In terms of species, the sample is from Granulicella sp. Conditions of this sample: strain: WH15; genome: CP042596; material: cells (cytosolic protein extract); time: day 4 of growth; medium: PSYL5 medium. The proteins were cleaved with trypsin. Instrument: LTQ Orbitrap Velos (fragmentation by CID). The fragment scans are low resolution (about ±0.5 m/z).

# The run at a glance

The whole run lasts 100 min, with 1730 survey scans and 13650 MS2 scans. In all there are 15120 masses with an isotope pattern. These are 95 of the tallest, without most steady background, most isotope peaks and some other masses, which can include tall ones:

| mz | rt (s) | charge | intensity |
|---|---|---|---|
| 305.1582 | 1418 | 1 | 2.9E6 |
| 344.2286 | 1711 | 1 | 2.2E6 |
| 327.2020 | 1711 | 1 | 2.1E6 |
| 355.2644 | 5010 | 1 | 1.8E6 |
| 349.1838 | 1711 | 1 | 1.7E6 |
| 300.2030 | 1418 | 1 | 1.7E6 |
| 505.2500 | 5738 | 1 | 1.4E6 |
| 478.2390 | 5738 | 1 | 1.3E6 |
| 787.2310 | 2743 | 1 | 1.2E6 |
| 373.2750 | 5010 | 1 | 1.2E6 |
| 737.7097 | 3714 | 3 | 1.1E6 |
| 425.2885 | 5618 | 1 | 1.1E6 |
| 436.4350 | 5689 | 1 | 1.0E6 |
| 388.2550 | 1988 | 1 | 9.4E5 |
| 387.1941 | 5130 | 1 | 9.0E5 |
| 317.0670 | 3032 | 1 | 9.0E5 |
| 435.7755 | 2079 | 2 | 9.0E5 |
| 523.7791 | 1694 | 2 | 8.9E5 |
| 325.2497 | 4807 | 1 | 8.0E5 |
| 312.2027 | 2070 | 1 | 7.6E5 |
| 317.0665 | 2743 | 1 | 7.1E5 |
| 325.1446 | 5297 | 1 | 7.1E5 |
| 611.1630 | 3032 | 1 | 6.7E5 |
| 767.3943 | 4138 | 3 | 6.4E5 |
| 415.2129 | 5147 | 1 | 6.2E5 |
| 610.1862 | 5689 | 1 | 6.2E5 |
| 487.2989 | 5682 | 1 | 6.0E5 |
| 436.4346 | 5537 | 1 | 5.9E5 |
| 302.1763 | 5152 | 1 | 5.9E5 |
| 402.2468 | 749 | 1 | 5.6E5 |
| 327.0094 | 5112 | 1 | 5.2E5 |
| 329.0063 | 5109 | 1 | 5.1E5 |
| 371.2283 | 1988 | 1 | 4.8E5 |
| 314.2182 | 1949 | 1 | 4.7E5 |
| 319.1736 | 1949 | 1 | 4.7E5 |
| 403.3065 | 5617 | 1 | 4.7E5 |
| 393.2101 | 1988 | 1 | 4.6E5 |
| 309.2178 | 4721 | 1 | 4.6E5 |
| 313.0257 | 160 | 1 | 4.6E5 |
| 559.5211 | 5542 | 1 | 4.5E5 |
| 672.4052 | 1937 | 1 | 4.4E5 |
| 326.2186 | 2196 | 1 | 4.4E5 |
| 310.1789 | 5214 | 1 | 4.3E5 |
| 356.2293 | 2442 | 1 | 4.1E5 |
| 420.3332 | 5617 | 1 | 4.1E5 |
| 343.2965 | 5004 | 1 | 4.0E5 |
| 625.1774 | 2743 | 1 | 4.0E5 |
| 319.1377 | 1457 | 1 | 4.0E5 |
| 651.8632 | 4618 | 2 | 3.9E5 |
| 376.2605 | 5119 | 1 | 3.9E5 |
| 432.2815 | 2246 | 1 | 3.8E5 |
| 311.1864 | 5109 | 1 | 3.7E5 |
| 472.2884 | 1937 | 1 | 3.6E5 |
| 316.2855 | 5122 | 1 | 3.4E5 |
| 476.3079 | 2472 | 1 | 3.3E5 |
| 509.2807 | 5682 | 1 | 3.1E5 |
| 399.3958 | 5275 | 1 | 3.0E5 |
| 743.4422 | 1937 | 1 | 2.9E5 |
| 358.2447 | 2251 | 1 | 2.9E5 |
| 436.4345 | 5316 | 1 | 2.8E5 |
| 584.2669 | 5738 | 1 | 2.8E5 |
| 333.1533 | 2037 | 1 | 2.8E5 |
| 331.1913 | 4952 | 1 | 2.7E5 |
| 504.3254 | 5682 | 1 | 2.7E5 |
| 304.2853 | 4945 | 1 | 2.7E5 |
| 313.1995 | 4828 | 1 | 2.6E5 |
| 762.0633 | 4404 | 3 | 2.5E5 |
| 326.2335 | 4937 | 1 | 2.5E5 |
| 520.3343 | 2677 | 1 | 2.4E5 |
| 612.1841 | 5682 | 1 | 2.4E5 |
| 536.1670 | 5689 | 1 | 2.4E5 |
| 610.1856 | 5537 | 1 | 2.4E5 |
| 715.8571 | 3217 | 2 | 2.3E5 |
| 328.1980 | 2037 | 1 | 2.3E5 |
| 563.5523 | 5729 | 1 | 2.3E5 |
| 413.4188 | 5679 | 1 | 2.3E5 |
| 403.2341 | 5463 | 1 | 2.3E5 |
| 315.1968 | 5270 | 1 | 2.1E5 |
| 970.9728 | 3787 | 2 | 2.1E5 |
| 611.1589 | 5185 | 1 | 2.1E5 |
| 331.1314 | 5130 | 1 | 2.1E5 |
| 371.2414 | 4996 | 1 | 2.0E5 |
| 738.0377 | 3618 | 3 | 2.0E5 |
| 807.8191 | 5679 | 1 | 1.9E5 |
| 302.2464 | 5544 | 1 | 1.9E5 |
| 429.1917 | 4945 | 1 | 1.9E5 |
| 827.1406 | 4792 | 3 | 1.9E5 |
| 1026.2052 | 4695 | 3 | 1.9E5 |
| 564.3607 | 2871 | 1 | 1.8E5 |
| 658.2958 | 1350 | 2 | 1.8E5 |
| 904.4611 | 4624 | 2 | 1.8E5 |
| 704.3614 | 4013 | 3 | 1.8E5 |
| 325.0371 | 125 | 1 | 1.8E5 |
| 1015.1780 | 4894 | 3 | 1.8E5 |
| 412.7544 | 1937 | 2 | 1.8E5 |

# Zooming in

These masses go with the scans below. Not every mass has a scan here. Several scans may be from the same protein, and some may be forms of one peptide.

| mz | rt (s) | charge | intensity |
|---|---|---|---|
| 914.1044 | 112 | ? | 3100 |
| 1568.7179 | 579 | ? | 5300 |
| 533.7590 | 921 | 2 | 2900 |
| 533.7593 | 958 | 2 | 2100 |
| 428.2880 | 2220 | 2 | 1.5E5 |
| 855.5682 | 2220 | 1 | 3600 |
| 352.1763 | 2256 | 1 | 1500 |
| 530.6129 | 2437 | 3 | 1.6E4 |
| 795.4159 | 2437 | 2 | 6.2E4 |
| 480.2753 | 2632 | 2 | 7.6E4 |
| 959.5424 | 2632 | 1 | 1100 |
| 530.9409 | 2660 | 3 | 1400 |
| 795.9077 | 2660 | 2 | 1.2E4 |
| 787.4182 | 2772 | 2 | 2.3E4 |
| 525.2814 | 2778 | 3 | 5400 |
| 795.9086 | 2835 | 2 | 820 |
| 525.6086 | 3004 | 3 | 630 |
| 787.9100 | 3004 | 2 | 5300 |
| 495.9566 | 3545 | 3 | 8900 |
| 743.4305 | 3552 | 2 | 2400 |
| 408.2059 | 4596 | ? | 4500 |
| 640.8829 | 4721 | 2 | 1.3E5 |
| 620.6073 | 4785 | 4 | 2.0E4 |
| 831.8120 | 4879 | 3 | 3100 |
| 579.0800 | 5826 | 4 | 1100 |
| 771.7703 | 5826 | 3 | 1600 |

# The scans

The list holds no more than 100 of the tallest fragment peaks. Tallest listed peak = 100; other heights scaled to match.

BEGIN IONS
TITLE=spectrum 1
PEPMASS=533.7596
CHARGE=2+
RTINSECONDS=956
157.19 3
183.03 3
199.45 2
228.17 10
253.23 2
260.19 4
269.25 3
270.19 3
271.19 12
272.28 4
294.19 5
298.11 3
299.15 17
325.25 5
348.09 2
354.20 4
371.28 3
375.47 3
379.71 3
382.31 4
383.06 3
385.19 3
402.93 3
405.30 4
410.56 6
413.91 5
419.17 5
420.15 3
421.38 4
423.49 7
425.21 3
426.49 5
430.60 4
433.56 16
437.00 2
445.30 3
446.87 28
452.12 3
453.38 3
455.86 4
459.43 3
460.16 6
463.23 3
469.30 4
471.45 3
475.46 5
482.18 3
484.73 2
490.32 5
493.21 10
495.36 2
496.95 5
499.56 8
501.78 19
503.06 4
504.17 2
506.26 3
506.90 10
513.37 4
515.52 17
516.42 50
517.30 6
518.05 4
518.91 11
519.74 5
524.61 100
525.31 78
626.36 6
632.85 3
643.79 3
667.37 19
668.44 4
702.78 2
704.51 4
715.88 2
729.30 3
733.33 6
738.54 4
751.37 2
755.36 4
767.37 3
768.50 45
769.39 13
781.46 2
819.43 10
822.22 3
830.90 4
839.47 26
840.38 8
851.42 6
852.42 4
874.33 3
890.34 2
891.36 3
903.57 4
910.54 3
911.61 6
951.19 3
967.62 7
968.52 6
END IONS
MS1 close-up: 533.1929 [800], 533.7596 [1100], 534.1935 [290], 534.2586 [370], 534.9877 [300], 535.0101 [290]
Peak annotations:
m/z 294.19: y2 +M(+15.99)K
m/z 667.37: y5 +E(+14.02)TE
m/z 768.50: y6 +T
m/z 839.47: y7 +A
m/z 910.54: y8 +A
m/z 967.62: y9 +G
m/z 157.19: b2 +VG
m/z 228.17: b3 +A
m/z 299.15: b4 +A
m/z 446.87: y8-H2O^2
m/z 382.31: b5-H2O
m/z 271.19: a4
m/z 668.44: y5+i
m/z 769.39: y6+i
m/z 840.38: y7+i
Possible sequences:
1. VGAATE(+14.02)TEM(+15.99)K: 90%

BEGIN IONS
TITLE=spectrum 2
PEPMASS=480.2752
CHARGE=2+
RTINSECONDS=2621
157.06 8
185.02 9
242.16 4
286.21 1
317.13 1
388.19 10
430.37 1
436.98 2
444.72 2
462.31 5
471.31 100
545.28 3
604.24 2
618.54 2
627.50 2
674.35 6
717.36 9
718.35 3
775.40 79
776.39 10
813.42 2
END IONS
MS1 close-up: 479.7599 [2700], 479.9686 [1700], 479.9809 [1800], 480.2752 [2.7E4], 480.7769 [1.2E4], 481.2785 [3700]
Peak annotations:
m/z 317.13: y3 +GIK
m/z 545.28: y5 +DL
m/z 674.35: y6 +E
m/z 775.40: y7 +T
m/z 388.19: y7^2
m/z 185.02: b2 +AI
m/z 286.21: b3 +T
m/z 813.42: b8
m/z 242.16: y2-H2O
m/z 157.06: a2
m/z 471.31: precursor-H2O^2
m/z 776.39: y7+i
Possible sequences:
1. AITEDLGIK: 99%

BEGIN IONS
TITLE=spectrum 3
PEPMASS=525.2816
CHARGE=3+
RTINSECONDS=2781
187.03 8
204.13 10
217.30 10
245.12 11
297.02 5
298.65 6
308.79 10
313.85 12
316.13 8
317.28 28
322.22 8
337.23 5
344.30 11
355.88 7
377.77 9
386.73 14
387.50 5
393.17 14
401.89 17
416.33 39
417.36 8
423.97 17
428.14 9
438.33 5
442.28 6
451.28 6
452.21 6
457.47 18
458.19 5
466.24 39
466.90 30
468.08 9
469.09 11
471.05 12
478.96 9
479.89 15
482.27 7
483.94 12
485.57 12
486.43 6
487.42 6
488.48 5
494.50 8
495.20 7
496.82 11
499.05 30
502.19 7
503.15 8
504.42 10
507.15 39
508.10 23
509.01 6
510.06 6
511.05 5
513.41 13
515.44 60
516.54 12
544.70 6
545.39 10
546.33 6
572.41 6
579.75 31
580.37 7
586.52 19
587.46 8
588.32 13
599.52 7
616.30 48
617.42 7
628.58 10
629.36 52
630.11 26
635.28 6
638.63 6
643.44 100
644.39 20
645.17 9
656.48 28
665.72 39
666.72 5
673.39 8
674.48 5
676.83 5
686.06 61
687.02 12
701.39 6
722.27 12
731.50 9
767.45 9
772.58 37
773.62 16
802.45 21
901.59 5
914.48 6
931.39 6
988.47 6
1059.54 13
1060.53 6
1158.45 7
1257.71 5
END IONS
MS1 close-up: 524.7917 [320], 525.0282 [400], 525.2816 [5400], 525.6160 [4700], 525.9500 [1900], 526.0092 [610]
Peak annotations:
m/z 204.13: y2 +GK
m/z 317.28: y3 +I
m/z 416.33: y4 +V
m/z 515.44: y5 +V
m/z 586.52: y6 +A
m/z 643.44: y7 +G
m/z 772.58: y8 +E
m/z 386.73: y8^2
m/z 901.59: y9 +E
m/z 451.28: y9^2
m/z 479.89: y10^2 +G
m/z 572.41: y12^2 +NA
m/z 665.72: y14^2 +VS
m/z 722.27: y15^2 +I
m/z 245.12: b2 +MI
m/z 344.30: b3 +V
m/z 545.39: b5 +SN
m/z 673.39: b7 +AG
m/z 802.45: b8 +E
m/z 401.89: b8^2
m/z 931.39: b9 +E
m/z 466.24: b9^2
m/z 988.47: b10 +G
m/z 1059.54: b11 +A
m/z 579.75: b12^2 +V
m/z 1257.71: b13 +V
m/z 629.36: b13^2
m/z 686.06: b14^2 +I
m/z 377.77: y8-H2O^2
m/z 914.48: b9-NH3
m/z 457.47: b9-H2O^2
m/z 616.30: b6 or y13^2
m/z 417.36: y4+i
m/z 516.54: y5+i
m/z 587.46: y6+i
m/z 644.39: y7+i
m/z 773.62: y8+i
m/z 1060.53: b11+i
Possible sequences:
1. MIVSNAGEEGAVVIGK: 99%

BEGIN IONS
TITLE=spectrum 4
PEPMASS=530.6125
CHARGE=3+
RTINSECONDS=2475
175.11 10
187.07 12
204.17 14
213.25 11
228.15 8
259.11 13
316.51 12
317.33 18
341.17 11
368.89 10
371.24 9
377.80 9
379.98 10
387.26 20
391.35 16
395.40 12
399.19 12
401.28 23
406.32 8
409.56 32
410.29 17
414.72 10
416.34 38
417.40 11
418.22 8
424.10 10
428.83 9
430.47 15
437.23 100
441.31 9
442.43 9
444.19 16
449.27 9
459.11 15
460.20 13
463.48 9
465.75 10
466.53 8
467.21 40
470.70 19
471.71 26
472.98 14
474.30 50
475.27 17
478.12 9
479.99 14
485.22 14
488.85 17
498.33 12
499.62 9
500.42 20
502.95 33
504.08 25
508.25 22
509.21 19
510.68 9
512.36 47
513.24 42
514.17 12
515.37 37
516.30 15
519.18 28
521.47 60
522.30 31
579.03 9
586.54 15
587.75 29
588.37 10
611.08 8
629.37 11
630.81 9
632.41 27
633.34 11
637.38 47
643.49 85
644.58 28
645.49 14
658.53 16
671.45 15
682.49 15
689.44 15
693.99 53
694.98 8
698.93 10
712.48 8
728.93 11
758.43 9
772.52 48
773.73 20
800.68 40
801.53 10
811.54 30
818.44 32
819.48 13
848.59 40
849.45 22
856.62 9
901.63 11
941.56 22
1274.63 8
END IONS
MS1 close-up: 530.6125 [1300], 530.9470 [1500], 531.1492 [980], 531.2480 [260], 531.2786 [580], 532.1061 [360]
Relative to scan 3, the neutral mass is about 15.99 Da heavier. The peaks in common include scan 3's y3, y4, y5, y6, y7, y8, y9 and y10^2. Moved by the same mass, divided by the ion's charge: that scan's b7 to 689.44, b8 to 818.44, b8^2 to 409.56, b9^2 to 474.30, b12^2 to 587.75.
Peak annotations:
m/z 204.17: y2 +GK
m/z 317.33: y3 +I
m/z 416.34: y4 +V
m/z 515.37: y5 +V
m/z 586.54: y6 +A
m/z 643.49: y7 +G
m/z 772.52: y8 +E
m/z 901.63: y9 +E
m/z 479.99: y10^2 +G
m/z 632.41: b6
m/z 689.44: b7 +G
m/z 818.44: b8 +E
m/z 409.56: b8^2
m/z 474.30: b9^2 +E
m/z 502.95: b10^2 +G
m/z 587.75: b12^2 +AV
m/z 637.38: b13^2 +V
m/z 693.99: b14^2 +I
m/z 498.33: y5-NH3
m/z 417.40: y4+i
m/z 516.30: y5+i
m/z 633.34: b6+i
m/z 644.58: y7+i
m/z 819.48: b8+i
Possible sequences:
1. M(+15.99)IVSNAGEEGAVVIGK: 99%

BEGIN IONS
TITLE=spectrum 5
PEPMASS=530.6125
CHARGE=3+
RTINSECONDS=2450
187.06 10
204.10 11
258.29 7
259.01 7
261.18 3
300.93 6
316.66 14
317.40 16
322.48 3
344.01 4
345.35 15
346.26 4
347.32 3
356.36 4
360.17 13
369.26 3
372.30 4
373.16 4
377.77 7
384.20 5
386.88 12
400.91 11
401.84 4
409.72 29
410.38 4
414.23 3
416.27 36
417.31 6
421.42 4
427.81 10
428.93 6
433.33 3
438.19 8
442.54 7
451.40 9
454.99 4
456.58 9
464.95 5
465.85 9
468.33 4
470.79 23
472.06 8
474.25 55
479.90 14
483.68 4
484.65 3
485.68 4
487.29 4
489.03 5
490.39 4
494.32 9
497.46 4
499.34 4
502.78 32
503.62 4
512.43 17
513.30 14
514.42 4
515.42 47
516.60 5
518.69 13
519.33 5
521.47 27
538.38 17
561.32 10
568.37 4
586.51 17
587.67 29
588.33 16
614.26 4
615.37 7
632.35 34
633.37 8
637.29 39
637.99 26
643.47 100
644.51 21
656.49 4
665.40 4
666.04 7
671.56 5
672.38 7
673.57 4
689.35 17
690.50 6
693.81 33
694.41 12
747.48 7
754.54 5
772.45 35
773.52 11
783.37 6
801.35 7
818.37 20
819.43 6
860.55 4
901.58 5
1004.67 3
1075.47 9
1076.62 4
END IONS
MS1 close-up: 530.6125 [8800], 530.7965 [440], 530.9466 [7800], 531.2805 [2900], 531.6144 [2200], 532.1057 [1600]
Same precursor as scan 4 and at about the same time. The peaks in common include scan 4's y3, y4, y5, y6, y7, y8, y9 and y10^2.
Peak annotations:
m/z 204.10: y2 +GK
m/z 317.40: y3 +I
m/z 416.27: y4 +V
m/z 515.42: y5 +V
m/z 586.51: y6 +A
m/z 643.47: y7 +G
m/z 772.45: y8 +E
m/z 386.88: y8^2
m/z 901.58: y9 +E
m/z 451.40: y9^2
m/z 479.90: y10^2 +G
m/z 665.40: y14^2
m/z 261.18: b2 +M(+15.99)I
m/z 360.17: b3 +V
m/z 561.32: b5 +SN
m/z 632.35: b6 +A
m/z 689.35: b7 +G
m/z 345.35: b7^2
m/z 818.37: b8 +E
m/z 409.72: b8^2
m/z 474.25: b9^2 +E
m/z 502.78: b10^2 +G
m/z 1075.47: b11 +A
m/z 538.38: b11^2
m/z 587.67: b12^2 +V
m/z 637.29: b13^2 +V
m/z 693.81: b14^2 +I
m/z 568.37: y6-H2O
m/z 470.79: y10-H2O^2
m/z 672.38: b7-NH3
m/z 400.91: b8-H2O^2
m/z 417.31: y4+i
m/z 516.60: y5+i
m/z 633.37: b6+i
m/z 644.51: y7+i
m/z 673.57: b7-NH3+i
m/z 690.50: b7+i
m/z 773.52: y8+i
m/z 819.43: b8+i
m/z 1076.62: b11+i
Possible sequences:
1. M(+15.99)IVSNAGEEGAVVIGK: 99%

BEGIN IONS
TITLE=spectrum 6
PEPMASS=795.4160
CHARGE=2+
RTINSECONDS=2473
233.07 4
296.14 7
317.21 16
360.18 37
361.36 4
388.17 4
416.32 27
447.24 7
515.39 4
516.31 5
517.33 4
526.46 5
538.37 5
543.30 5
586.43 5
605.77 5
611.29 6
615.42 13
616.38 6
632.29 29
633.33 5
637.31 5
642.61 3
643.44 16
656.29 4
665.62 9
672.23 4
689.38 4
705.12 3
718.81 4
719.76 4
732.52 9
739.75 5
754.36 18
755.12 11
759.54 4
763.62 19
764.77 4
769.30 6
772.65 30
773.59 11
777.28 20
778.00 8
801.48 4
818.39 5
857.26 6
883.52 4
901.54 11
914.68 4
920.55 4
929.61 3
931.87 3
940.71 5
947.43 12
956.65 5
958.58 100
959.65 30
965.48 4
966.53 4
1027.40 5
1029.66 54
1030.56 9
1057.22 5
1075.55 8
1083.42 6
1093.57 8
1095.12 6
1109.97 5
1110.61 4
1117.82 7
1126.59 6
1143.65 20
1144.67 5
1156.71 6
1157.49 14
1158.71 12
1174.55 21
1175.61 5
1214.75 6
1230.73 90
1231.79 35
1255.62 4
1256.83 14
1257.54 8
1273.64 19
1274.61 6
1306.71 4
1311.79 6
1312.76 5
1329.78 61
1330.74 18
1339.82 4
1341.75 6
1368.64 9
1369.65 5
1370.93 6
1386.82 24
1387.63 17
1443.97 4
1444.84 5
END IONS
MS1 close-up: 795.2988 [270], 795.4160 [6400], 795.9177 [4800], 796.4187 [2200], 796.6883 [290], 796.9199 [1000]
The same neutral mass as scan 4, at another charge and at about the same time. The peaks in common include scan 4's b8, y3, y4, y5, y6, y7, y8 and y9.
Peak annotations:
m/z 317.21: y3 +IGK
m/z 416.32: y4 +V
m/z 515.39: y5 +V
m/z 586.43: y6 +A
m/z 643.44: y7 +G
m/z 772.65: y8 +E
m/z 901.54: y9 +E
m/z 958.58: y10 +G
m/z 1029.66: y11 +A
m/z 1143.65: y12 +N
m/z 1230.73: y13 +S
m/z 1329.78: y14 +V
m/z 665.62: y14^2
m/z 360.18: b3 +M(+15.99)IV
m/z 447.24: b4 +S
m/z 632.29: b6 +NA
m/z 689.38: b7 +G
m/z 818.39: b8 +E
m/z 947.43: b9 +E
m/z 1075.55: b11 +GA
m/z 1174.55: b12 +V
m/z 1273.64: b13 +V
m/z 1386.82: b14 +I
m/z 883.52: y9-H2O
m/z 1126.59: y12-NH3
m/z 1311.79: y14-H2O
m/z 543.30: b5-H2O
m/z 615.42: b6-NH3
m/z 801.48: b8-NH3
m/z 1157.49: b12-NH3
m/z 1255.62: b13-H2O
m/z 1368.64: b14-H2O
m/z 233.07: a2
m/z 361.36: b3+i
m/z 616.38: b6-NH3+i
m/z 633.33: b6+i
m/z 773.59: y8+i
m/z 959.65: y10+i
m/z 1030.56: y11+i
m/z 1144.67: y12+i
m/z 1175.61: b12+i
m/z 1231.79: y13+i
m/z 1274.61: b13+i
m/z 1330.74: y14+i
m/z 1387.63: b14+i
Possible sequences:
1. M(+15.99)IVSNAGEEGAVVIGK: 99%

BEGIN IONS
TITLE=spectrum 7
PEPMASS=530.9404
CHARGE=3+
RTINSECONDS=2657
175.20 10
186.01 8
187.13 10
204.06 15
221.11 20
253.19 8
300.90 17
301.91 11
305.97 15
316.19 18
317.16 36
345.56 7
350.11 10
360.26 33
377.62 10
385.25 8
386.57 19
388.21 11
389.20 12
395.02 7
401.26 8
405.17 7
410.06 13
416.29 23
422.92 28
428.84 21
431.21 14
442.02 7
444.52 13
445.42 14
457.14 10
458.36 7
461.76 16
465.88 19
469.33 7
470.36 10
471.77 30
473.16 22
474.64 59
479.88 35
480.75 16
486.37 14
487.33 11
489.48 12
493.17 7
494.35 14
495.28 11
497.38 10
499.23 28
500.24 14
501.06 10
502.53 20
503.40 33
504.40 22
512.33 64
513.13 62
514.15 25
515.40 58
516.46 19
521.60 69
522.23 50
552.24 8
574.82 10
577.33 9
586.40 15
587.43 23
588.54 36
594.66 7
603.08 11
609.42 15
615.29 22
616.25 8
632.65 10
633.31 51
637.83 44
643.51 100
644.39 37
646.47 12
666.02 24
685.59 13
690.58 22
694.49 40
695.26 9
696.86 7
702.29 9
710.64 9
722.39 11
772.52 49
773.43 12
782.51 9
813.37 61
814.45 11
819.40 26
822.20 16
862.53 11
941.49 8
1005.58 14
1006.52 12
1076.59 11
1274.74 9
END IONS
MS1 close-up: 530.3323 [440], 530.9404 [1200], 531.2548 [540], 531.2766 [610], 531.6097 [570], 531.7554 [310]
Relative to scan 6, this peptide measures about 0.98 Da heavier. Recurring here: that scan's b3, y3, y4, y5, y6, y7, y8 and y14^2.
Peak annotations:
m/z 204.06: y2 +GK
m/z 317.16: y3 +I
m/z 416.29: y4 +V
m/z 515.40: y5 +V
m/z 586.40: y6 +A
m/z 643.51: y7 +G
m/z 772.52: y8 +E
m/z 479.88: y10^2 +GE
m/z 666.02: y14^2
m/z 722.39: y15^2 +I
m/z 360.26: b3 +M(+15.99)IV
m/z 633.31: b6 +SN(+0.98)A
m/z 819.40: b8 +GE
m/z 474.64: b9^2 +E
m/z 503.40: b10^2 +G
m/z 1076.59: b11 +A
m/z 588.54: b12^2 +V
m/z 637.83: b13^2 +V
m/z 694.49: b14^2 +I
m/z 187.13: y2-NH3
m/z 497.38: y5-H2O
m/z 615.29: b6-H2O
m/z 401.26: b8-H2O^2
m/z 465.88: b9-H2O^2
m/z 494.35: b10-H2O^2
m/z 516.46: y5+i
m/z 616.25: b6-H2O+i
m/z 644.39: y7+i
m/z 773.43: y8+i
Possible sequences:
1. M(+15.99)IVSN(+0.98)AGEEGAVVIGK: 95%

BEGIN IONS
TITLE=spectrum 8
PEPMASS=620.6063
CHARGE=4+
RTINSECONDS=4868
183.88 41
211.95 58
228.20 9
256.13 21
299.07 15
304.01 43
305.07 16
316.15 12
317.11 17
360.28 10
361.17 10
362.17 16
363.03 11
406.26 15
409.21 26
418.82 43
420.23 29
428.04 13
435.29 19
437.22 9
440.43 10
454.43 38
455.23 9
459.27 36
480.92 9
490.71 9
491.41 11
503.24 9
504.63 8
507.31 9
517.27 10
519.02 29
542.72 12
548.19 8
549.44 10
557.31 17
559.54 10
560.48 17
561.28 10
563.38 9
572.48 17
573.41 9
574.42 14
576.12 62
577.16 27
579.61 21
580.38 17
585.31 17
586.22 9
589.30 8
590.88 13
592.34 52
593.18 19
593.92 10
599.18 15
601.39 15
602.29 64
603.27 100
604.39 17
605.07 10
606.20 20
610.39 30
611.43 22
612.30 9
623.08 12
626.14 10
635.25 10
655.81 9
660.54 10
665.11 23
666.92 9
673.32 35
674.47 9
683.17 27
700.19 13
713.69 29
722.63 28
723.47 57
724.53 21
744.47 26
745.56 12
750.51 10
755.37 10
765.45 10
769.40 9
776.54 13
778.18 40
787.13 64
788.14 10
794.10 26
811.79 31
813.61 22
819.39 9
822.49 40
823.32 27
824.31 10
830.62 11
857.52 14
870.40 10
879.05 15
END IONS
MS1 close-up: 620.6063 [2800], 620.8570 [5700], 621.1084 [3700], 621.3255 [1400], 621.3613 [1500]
Peak annotations:
m/z 360.28: y3 +VNK
m/z 459.27: y4 +V
m/z 572.48: y5 +L
m/z 673.32: y6 +T
m/z 744.47: y7 +A
m/z 857.52: y8 +L
m/z 665.11: y13^2
m/z 722.63: y14^2 +D
m/z 787.13: y15^2 +E
m/z 822.49: y16^2 +A
m/z 879.05: y17^2 +I
m/z 610.39: b6
m/z 723.47: b7 +I
m/z 418.82: b8^2 +I
m/z 454.43: b9^2 +A
m/z 626.14: b12^2 +EDV
m/z 776.54: b15^2 +DGE
m/z 811.79: b16^2 +A
m/z 592.34: b6-H2O
m/z 593.18: b6-H2O+i
m/z 674.47: y6+i
m/z 724.53: b7+i
m/z 745.56: y7+i
Possible sequences:
1. TAKPLVIIAEDVDGEALATLVVNK: 99%

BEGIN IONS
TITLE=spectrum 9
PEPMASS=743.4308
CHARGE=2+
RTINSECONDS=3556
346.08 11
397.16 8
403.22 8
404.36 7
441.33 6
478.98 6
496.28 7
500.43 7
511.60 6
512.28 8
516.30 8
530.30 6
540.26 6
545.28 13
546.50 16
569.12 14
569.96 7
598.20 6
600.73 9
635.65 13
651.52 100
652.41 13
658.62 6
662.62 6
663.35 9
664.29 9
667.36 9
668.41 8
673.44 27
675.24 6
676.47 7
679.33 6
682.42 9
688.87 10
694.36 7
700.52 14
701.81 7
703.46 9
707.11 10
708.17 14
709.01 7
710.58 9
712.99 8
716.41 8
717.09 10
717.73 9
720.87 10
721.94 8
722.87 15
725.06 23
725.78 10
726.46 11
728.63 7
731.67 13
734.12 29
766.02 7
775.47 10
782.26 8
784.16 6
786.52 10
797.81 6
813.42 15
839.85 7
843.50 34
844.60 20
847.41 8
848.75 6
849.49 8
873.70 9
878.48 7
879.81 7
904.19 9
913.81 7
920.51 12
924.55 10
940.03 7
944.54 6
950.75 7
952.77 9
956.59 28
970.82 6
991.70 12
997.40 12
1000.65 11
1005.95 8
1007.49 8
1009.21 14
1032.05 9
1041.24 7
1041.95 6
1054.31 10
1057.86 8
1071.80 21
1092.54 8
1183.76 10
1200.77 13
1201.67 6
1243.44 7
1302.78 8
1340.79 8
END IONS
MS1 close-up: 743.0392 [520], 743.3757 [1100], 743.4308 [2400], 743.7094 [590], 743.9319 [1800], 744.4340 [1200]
Against scan 2, this peptide measures about 526.31 Da heavier. The peaks in common include that scan's b8. Shifted by that mass, divided by the ion's charge: scan 2's y3 to 843.50 (y8 here), y6 to 1200.77 (y11 here), y7^2 to 651.52 (y12^2 here).
Peak annotations:
m/z 545.28: y5
m/z 673.44: y6 +K
m/z 786.52: y7 +I
m/z 843.50: y8 +G
m/z 956.59: y9 +L
m/z 478.98: y9^2
m/z 1200.77: y11 +ED
m/z 651.52: y12^2 +T
m/z 530.30: b5
m/z 813.42: b8 +LGI
m/z 1183.76: b11 +KLE
m/z 397.16: b4-H2O
m/z 512.28: b5-H2O
m/z 682.42: b7-H2O
m/z 924.55: b9-NH3
m/z 844.60: y8+i
m/z 1201.67: y11+i
Possible sequences:
1. AITEDLGIKLEGVK: 99%

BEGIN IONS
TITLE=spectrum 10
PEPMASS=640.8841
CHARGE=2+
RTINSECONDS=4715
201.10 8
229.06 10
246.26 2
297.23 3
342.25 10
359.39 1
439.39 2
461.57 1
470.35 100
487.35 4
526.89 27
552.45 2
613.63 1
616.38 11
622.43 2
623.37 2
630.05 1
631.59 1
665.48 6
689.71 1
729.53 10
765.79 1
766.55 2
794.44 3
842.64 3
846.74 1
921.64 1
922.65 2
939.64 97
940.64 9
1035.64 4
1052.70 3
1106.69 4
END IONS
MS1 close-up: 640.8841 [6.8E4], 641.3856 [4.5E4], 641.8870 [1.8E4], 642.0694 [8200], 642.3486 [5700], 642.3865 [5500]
Peak annotations:
m/z 246.26: y2 +AR
m/z 359.39: y3 +I
m/z 487.35: y4 +Q
m/z 616.38: y5 +E
m/z 729.53: y6 +L
m/z 842.64: y7 +L
m/z 939.64: y8 +P
m/z 1052.70: y9 +L
m/z 526.89: y9^2
m/z 229.06: b2 +DL
m/z 342.25: b3 +L
m/z 439.39: b4 +P
m/z 552.45: b5 +L
m/z 665.48: b6 +L
m/z 794.44: b7 +E
m/z 1106.69: b10 +QIA
m/z 921.64: y8-H2O
m/z 201.10: a2
m/z 766.55: a7
m/z 470.35: y8^2 or y4-NH3
m/z 940.64: y8+i
Possible sequences:
1. DLLPLLEQIAR: 99%

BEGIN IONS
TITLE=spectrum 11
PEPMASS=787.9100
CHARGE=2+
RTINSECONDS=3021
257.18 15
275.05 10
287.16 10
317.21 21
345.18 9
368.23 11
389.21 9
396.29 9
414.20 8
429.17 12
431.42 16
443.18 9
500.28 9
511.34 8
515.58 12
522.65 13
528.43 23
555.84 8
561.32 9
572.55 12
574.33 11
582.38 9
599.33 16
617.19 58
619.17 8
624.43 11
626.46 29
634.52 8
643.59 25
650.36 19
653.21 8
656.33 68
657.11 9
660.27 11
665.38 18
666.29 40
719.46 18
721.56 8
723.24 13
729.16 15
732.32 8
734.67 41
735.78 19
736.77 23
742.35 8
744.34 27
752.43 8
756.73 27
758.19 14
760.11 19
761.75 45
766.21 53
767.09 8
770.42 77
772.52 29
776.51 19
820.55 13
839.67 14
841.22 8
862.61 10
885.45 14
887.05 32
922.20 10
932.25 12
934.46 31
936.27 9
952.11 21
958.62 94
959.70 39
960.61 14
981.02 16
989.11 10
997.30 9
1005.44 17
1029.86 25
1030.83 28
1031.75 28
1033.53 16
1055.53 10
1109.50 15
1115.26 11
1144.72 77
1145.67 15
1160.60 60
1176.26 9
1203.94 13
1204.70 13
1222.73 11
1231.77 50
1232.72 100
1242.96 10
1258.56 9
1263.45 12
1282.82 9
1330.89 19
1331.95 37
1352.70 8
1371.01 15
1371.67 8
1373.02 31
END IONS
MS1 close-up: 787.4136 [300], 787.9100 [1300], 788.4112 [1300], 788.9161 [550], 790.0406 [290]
Against scan 3, the neutral mass is about 0.98 Da heavier. Shared peaks include scan 3's y3, y7 and y8.
Peak annotations:
m/z 317.21: y3 +IGK
m/z 643.59: y7
m/z 772.52: y8 +E
m/z 958.62: y10 +GE
m/z 1029.86: y11 +A
m/z 1144.72: y12 +N(+0.98)
m/z 1231.77: y13 +S
m/z 1330.89: y14 +V
m/z 666.29: y14^2
m/z 431.42: b4
m/z 1258.56: b13
m/z 1371.67: b14 +I
m/z 626.46: y7-NH3
m/z 528.43: b5-H2O
m/z 599.33: b6-H2O
m/z 656.33: b7-H2O
m/z 515.58: y5 or y11^2
m/z 959.70: y10+i
m/z 1145.67: y12+i
Possible sequences:
1. MIVSN(+0.98)AGEEGAVVIGK: 95%

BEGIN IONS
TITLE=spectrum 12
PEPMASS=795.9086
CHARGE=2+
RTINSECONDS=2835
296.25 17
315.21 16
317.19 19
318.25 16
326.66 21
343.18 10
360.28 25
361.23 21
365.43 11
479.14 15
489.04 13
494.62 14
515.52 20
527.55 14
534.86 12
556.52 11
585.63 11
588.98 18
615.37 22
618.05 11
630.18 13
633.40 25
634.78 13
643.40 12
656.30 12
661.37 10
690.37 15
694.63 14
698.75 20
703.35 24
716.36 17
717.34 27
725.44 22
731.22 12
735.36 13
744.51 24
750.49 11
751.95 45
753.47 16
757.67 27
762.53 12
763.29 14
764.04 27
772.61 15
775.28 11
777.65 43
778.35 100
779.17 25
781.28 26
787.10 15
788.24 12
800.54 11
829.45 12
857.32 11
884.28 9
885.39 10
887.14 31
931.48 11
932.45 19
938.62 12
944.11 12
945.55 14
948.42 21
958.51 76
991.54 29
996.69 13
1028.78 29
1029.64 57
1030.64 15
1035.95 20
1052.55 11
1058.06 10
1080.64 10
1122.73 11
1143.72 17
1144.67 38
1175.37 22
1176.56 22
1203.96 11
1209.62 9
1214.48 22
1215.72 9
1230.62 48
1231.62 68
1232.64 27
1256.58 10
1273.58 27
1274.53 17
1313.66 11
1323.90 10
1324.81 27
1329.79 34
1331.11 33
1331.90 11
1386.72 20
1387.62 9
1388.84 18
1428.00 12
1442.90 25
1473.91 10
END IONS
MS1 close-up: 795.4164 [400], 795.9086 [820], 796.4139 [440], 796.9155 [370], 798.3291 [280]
Same neutral mass as scan 7, in a different charge state, but 3 min later. The peaks in common include that scan's b3, b6, y3, y7 and y8.
Peak annotations:
m/z 317.19: y3 +IGK
m/z 643.40: y7
m/z 772.61: y8 +E
m/z 958.51: y10 +GE
m/z 1029.64: y11 +A
m/z 1144.67: y12 +N(+0.98)
m/z 1231.62: y13 +S
m/z 360.28: b3 +M(+15.99)IV
m/z 633.40: b6 +SN(+0.98)A
m/z 690.37: b7 +G
m/z 948.42: b9 +EE
m/z 615.37: b6-H2O
m/z 931.48: b9-NH3
m/z 515.52: y5 or y11^2
m/z 787.10: precursor-H2O^2
m/z 1030.64: y11+i
m/z 1232.64: y13+i
Possible sequences:
1. M(+15.99)IVSN(+0.98)AGEEGAVVIGK: 95%

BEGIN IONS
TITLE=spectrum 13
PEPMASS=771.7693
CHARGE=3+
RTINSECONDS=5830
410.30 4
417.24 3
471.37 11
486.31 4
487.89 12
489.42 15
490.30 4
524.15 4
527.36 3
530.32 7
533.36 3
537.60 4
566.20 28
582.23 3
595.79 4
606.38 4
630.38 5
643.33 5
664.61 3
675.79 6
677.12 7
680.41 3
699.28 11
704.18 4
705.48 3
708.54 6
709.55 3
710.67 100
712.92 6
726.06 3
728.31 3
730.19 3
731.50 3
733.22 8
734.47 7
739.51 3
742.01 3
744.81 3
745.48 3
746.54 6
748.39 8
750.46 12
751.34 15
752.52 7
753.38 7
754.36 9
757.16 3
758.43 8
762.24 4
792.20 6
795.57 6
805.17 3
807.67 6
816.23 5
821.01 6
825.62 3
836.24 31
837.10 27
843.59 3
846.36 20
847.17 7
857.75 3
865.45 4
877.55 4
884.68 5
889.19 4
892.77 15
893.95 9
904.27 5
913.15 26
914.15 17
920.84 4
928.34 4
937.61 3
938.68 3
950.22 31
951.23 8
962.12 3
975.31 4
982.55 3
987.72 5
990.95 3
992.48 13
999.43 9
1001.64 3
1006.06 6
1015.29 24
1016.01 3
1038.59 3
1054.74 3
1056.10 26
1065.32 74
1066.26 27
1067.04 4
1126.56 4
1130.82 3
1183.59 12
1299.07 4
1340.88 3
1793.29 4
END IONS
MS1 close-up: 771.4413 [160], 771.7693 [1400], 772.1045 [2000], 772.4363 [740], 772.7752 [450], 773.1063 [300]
Compared with scan 9, this peptide measures about 827.44 Da heavier. Shared peaks include that scan's b5 and b11. Moved by the same mass, divided by the ion's charge: that scan's y9^2 to 892.77 (y17^2 here), y12^2 to 1065.32 (y20^2 here).
Peak annotations:
m/z 489.42: y5
m/z 733.22: y7 +ED
m/z 846.36: y8 +I
m/z 487.89: y9^2 +K
m/z 566.20: y11^2 +GV
m/z 630.38: y12^2 +E
m/z 751.34: y14^2 +KL
m/z 807.67: y15^2 +I
m/z 836.24: y16^2 +G
m/z 892.77: y17^2 +L
m/z 950.22: y18^2 +D
m/z 1065.32: y20^2 +TE
m/z 710.67: y20^3
m/z 748.39: y21^3 +I
m/z 530.32: b5
m/z 643.33: b6 +L
m/z 1054.74: b10
m/z 1183.59: b11 +E
m/z 913.15: b17^2
m/z 1056.10: y20-H2O^2
m/z 471.37: b9^2 or y5-H2O
m/z 490.30: y5+i
m/z 847.17: y8+i
Possible sequences:
1. AITEDLGIKLEGVKIEDLGTAK: 99%

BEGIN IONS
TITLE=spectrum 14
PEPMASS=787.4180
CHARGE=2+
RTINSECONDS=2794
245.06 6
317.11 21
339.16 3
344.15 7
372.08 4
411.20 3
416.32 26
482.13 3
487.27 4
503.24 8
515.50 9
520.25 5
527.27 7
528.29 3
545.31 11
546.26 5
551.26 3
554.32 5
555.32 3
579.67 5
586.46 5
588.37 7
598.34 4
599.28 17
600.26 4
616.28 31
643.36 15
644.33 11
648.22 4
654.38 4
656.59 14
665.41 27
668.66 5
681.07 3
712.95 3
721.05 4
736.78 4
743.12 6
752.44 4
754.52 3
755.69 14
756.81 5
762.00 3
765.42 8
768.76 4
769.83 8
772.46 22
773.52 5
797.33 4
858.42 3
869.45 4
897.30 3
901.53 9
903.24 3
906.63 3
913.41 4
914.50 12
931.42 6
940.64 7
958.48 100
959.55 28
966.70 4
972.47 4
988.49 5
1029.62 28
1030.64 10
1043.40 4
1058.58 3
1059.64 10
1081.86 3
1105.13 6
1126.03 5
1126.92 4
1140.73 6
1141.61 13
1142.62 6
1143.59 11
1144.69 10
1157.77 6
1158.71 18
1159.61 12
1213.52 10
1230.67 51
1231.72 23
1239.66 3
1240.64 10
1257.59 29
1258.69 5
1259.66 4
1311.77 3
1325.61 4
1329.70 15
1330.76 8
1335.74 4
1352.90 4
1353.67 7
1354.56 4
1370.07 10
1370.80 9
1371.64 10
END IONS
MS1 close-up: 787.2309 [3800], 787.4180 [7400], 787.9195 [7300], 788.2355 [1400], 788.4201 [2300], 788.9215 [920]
The same neutral mass as scan 3, at another charge and at about the same time. The peaks in common include scan 3's b13, y3, y4, y6, y7, y8, y9 and y14^2.
Peak annotations:
m/z 317.11: y3 +IGK
m/z 416.32: y4 +V
m/z 586.46: y6 +AV
m/z 643.36: y7 +G
m/z 772.46: y8 +E
m/z 901.53: y9 +E
m/z 958.48: y10 +G
m/z 1029.62: y11 +A
m/z 1143.59: y12 +N
m/z 1230.67: y13 +S
m/z 1329.70: y14 +V
m/z 665.41: y14^2
m/z 245.06: b2 +MI
m/z 344.15: b3 +V
m/z 545.31: b5 +SN
m/z 616.28: b6 +A
m/z 931.42: b9 +GEE
m/z 988.49: b10 +G
m/z 1257.59: b13 +AVV
m/z 1370.80: b14 +I
m/z 754.52: y8-H2O
m/z 1213.52: y13-NH3
m/z 1311.77: y14-H2O
m/z 527.27: b5-H2O
m/z 598.34: b6-H2O
m/z 599.28: b6-NH3
m/z 913.41: b9-H2O
m/z 1141.61: b12-NH3
m/z 1239.66: b13-H2O
m/z 1240.64: b13-NH3
m/z 1353.67: b14-NH3
m/z 588.37: a6
m/z 515.50: y5 or y11^2
m/z 546.26: b5+i
m/z 600.26: b6-NH3+i
m/z 773.52: y8+i
m/z 959.55: y10+i
m/z 1030.64: y11+i
m/z 1142.62: b12-NH3+i
m/z 1144.69: y12+i
m/z 1231.72: y13+i
m/z 1258.69: b13+i
m/z 1330.76: y14+i
m/z 1354.56: b14-NH3+i
m/z 1371.64: b14+i
Possible sequences:
1. MIVSNAGEEGAVVIGK: 99%

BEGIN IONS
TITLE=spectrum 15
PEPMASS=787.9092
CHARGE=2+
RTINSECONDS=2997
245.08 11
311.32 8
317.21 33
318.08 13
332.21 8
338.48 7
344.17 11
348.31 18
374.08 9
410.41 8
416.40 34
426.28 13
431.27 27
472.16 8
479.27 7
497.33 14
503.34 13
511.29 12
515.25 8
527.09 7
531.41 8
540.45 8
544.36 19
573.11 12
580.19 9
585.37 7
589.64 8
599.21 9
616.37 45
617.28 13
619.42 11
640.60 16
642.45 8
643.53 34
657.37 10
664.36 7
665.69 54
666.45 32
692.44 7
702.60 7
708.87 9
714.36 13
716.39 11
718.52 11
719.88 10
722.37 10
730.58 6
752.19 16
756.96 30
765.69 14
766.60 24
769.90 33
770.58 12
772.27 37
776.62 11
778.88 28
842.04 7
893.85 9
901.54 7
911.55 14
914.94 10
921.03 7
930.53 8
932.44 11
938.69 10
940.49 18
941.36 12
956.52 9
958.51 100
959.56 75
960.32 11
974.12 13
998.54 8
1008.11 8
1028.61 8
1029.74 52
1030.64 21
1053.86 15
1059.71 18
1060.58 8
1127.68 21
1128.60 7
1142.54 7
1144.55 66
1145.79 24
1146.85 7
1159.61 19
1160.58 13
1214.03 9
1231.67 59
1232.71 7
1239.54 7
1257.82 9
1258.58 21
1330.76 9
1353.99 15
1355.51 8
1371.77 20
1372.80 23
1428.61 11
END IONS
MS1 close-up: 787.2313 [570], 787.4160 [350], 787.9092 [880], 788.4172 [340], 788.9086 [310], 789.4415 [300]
The same precursor as scan 11 and at about the same time. Recurring here: scan 11's y3, y7, y8, y10, y11, y12, y13 and y14.
Peak annotations:
m/z 317.21: y3 +IGK
m/z 416.40: y4 +V
m/z 515.25: y5 +V
m/z 643.53: y7 +GA
m/z 772.27: y8 +E
m/z 901.54: y9 +E
m/z 958.51: y10 +G
m/z 1029.74: y11 +A
m/z 1144.55: y12 +N(+0.98)
m/z 573.11: y12^2
m/z 1231.67: y13 +S
m/z 616.37: y13^2
m/z 1330.76: y14 +V
m/z 665.69: y14^2
m/z 245.08: b2 +MI
m/z 344.17: b3 +V
m/z 431.27: b4 +S
m/z 932.44: b9
m/z 1159.61: b12 +GAV
m/z 1258.58: b13 +V
m/z 1371.77: b14 +I
m/z 1428.61: b15 +G
m/z 497.33: y5-H2O
m/z 599.21: b6-H2O
m/z 657.37: b7-NH3
m/z 1142.54: b12-NH3
m/z 778.88: precursor-H2O^2
m/z 959.56: y10+i
m/z 1030.64: y11+i
m/z 1160.58: b12+i
m/z 1232.71: y13+i
Possible sequences:
1. MIVSN(+0.98)AGEEGAVVIGK: 95%

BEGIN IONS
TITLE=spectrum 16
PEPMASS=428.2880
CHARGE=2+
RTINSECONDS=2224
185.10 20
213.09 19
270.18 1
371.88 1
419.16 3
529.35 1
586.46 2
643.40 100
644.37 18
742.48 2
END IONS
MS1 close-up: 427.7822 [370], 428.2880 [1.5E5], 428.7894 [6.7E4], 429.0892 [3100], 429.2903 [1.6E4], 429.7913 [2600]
Peak annotations:
m/z 529.35: y5
m/z 586.46: y6 +G
m/z 643.40: y7 +G
m/z 742.48: y8 +V
m/z 213.09: b2 +LV
m/z 270.18: b3 +G
m/z 185.10: a2
m/z 419.16: precursor-H2O^2
m/z 644.37: y7+i
Possible sequences:
1. LVGGVAVIK: 99%

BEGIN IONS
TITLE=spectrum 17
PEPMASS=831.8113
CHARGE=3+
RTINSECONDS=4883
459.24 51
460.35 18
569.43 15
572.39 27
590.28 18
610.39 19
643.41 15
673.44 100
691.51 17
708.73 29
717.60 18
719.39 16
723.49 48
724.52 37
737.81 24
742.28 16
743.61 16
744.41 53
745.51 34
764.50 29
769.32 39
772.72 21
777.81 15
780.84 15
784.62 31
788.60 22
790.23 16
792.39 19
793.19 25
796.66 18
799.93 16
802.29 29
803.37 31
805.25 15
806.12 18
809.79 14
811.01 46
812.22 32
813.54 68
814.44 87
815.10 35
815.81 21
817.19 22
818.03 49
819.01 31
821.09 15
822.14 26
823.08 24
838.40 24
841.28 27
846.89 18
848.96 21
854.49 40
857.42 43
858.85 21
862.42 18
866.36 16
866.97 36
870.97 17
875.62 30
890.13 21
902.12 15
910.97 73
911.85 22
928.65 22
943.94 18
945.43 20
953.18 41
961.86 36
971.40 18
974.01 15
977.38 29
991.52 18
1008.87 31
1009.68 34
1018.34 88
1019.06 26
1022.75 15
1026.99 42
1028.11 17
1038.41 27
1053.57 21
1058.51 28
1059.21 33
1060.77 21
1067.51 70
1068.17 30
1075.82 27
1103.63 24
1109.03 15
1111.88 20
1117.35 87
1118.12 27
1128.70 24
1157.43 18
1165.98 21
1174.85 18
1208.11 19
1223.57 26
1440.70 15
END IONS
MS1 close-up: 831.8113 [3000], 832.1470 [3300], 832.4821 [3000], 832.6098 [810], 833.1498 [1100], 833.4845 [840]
Peak annotations:
m/z 459.24: y4
m/z 572.39: y5 +L
m/z 673.44: y6 +T
m/z 744.41: y7 +A
m/z 857.42: y8 +L
m/z 928.65: y9 +A
m/z 1128.70: y11 +GE(+14.02)
m/z 610.39: b6
m/z 723.49: b7 +I
m/z 875.62: b17^2
m/z 910.97: b18^2 +A
m/z 961.86: b19^2 +T
m/z 1018.34: b20^2 +L
m/z 1067.51: b21^2 +V
m/z 1117.35: b22^2 +V
m/z 1053.57: y10-H2O
m/z 902.12: b18-H2O^2
m/z 460.35: y4+i
Possible sequences:
1. TAKPLVIIAEDVDGE(+14.02)ALATLVVNK: 15%
2. TAKPLIIIAEDVDGEALATLVVNK: 10%
3. anything else: 75%

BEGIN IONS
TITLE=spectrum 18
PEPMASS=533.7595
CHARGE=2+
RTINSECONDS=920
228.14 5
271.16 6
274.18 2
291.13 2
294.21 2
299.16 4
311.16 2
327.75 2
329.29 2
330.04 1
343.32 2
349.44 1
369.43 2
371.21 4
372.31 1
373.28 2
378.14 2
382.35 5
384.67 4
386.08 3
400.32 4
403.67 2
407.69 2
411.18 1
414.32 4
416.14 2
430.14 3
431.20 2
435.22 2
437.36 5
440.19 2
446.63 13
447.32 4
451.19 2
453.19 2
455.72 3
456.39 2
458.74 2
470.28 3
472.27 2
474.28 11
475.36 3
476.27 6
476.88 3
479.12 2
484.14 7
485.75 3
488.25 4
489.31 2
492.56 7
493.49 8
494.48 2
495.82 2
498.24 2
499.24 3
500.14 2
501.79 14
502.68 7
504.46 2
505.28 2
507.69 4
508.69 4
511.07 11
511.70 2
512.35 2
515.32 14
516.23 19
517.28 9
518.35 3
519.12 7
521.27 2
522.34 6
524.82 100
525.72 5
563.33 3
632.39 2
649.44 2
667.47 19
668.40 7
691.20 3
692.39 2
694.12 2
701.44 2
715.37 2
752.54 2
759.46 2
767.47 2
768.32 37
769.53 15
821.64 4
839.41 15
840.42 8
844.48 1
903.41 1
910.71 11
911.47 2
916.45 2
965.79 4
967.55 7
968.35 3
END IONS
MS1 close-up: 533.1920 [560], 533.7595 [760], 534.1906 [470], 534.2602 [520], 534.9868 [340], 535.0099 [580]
The same precursor as scan 1. A modification may sit on another residue here, which would move the fragments between the two sites. Shared peaks include that scan's b3, b4, y5, y6, y7, y8 and y9.
Peak annotations:
m/z 437.36: y3 +E(+14.02)M(+15.99)K
m/z 667.47: y5 +ET
m/z 768.32: y6 +T
m/z 839.41: y7 +A
m/z 910.71: y8 +A
m/z 967.55: y9 +G
m/z 228.14: b3 +VGA
m/z 299.16: b4 +A
m/z 400.32: b5 +T
m/z 382.35: b5-H2O
m/z 524.82: precursor-H2O^2
m/z 668.40: y5+i
m/z 840.42: y7+i
m/z 968.35: y9+i
Possible sequences:
1. VGAATETE(+14.02)M(+15.99)K: 85%
2. anything else: 15%

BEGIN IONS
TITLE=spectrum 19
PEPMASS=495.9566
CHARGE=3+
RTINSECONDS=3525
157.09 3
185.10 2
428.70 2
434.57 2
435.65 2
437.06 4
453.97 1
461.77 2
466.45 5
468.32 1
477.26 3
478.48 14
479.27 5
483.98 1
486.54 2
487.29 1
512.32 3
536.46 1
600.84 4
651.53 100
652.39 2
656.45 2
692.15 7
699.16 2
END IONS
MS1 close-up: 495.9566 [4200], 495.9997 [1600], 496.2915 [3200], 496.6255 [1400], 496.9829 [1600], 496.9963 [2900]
Peak annotations:
m/z 478.48: y9^2
m/z 600.84: y11^2 +ED
m/z 651.53: y12^2 +T
m/z 185.10: b2 +AI
m/z 512.32: b5-H2O
m/z 157.09: a2
Possible sequences:
1. AITEDLGIKLEGVK: 90%

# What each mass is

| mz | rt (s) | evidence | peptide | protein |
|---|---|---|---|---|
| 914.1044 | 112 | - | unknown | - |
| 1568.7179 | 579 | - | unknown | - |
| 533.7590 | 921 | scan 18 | VGAATETE(+14.02)M(+15.99)K | groEL |
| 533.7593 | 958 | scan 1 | VGAATE(+14.02)TEM(+15.99)K | groEL |
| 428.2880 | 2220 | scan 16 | LVGGVAVIK | groEL |
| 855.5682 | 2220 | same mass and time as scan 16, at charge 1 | LVGGVAVIK | groEL |
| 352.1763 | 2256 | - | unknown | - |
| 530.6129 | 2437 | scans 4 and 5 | M(+15.99)IVSNAGEEGAVVIGK | groEL |
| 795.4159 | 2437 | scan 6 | M(+15.99)IVSNAGEEGAVVIGK | groEL |
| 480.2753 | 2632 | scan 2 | AITEDLGIK | groEL |
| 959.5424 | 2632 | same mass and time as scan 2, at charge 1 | AITEDLGIK | groEL |
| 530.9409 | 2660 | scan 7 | M(+15.99)IVSN(+0.98)AGEEGAVVIGK | groEL |
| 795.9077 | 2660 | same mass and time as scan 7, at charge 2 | M(+15.99)IVSN(+0.98)AGEEGAVVIGK | groEL |
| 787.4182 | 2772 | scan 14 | MIVSNAGEEGAVVIGK | groEL |
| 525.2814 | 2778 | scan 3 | MIVSNAGEEGAVVIGK | groEL |
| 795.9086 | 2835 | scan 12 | M(+15.99)IVSN(+0.98)AGEEGAVVIGK | groEL |
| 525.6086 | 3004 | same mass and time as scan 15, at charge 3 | MIVSN(+0.98)AGEEGAVVIGK | groEL |
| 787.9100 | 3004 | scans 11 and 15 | MIVSN(+0.98)AGEEGAVVIGK | groEL |
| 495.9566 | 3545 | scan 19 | AITEDLGIKLEGVK | groEL |
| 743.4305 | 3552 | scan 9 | AITEDLGIKLEGVK | groEL |
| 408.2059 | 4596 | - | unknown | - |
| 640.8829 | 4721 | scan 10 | DLLPLLEQIAR | groEL |
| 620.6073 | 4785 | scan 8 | TAKPLVIIAEDVDGEALATLVVNK | groEL |
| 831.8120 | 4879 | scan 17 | TAKPLVIIAEDVDGE(+14.02)ALATLVVNK (only a guess) | groEL, if the peptide is right |
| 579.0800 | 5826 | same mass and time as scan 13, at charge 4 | AITEDLGIKLEGVKIEDLGTAK | groEL |
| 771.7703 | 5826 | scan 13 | AITEDLGIKLEGVKIEDLGTAK | groEL |

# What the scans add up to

- Scans 1, 2, 3, 4, 5, 6, 7, 8, 9, 10, 11, 12, 13, 14, 15, 16, 18 and 19: 8 peptides of Chaperonin GroEL (groEL, A0A7W8E5M3, Granulicella aggregans). These scans cover residues 241-275, 309-330, 381-399 and 463-478 of its 557 residues. Scan 17 may belong here too.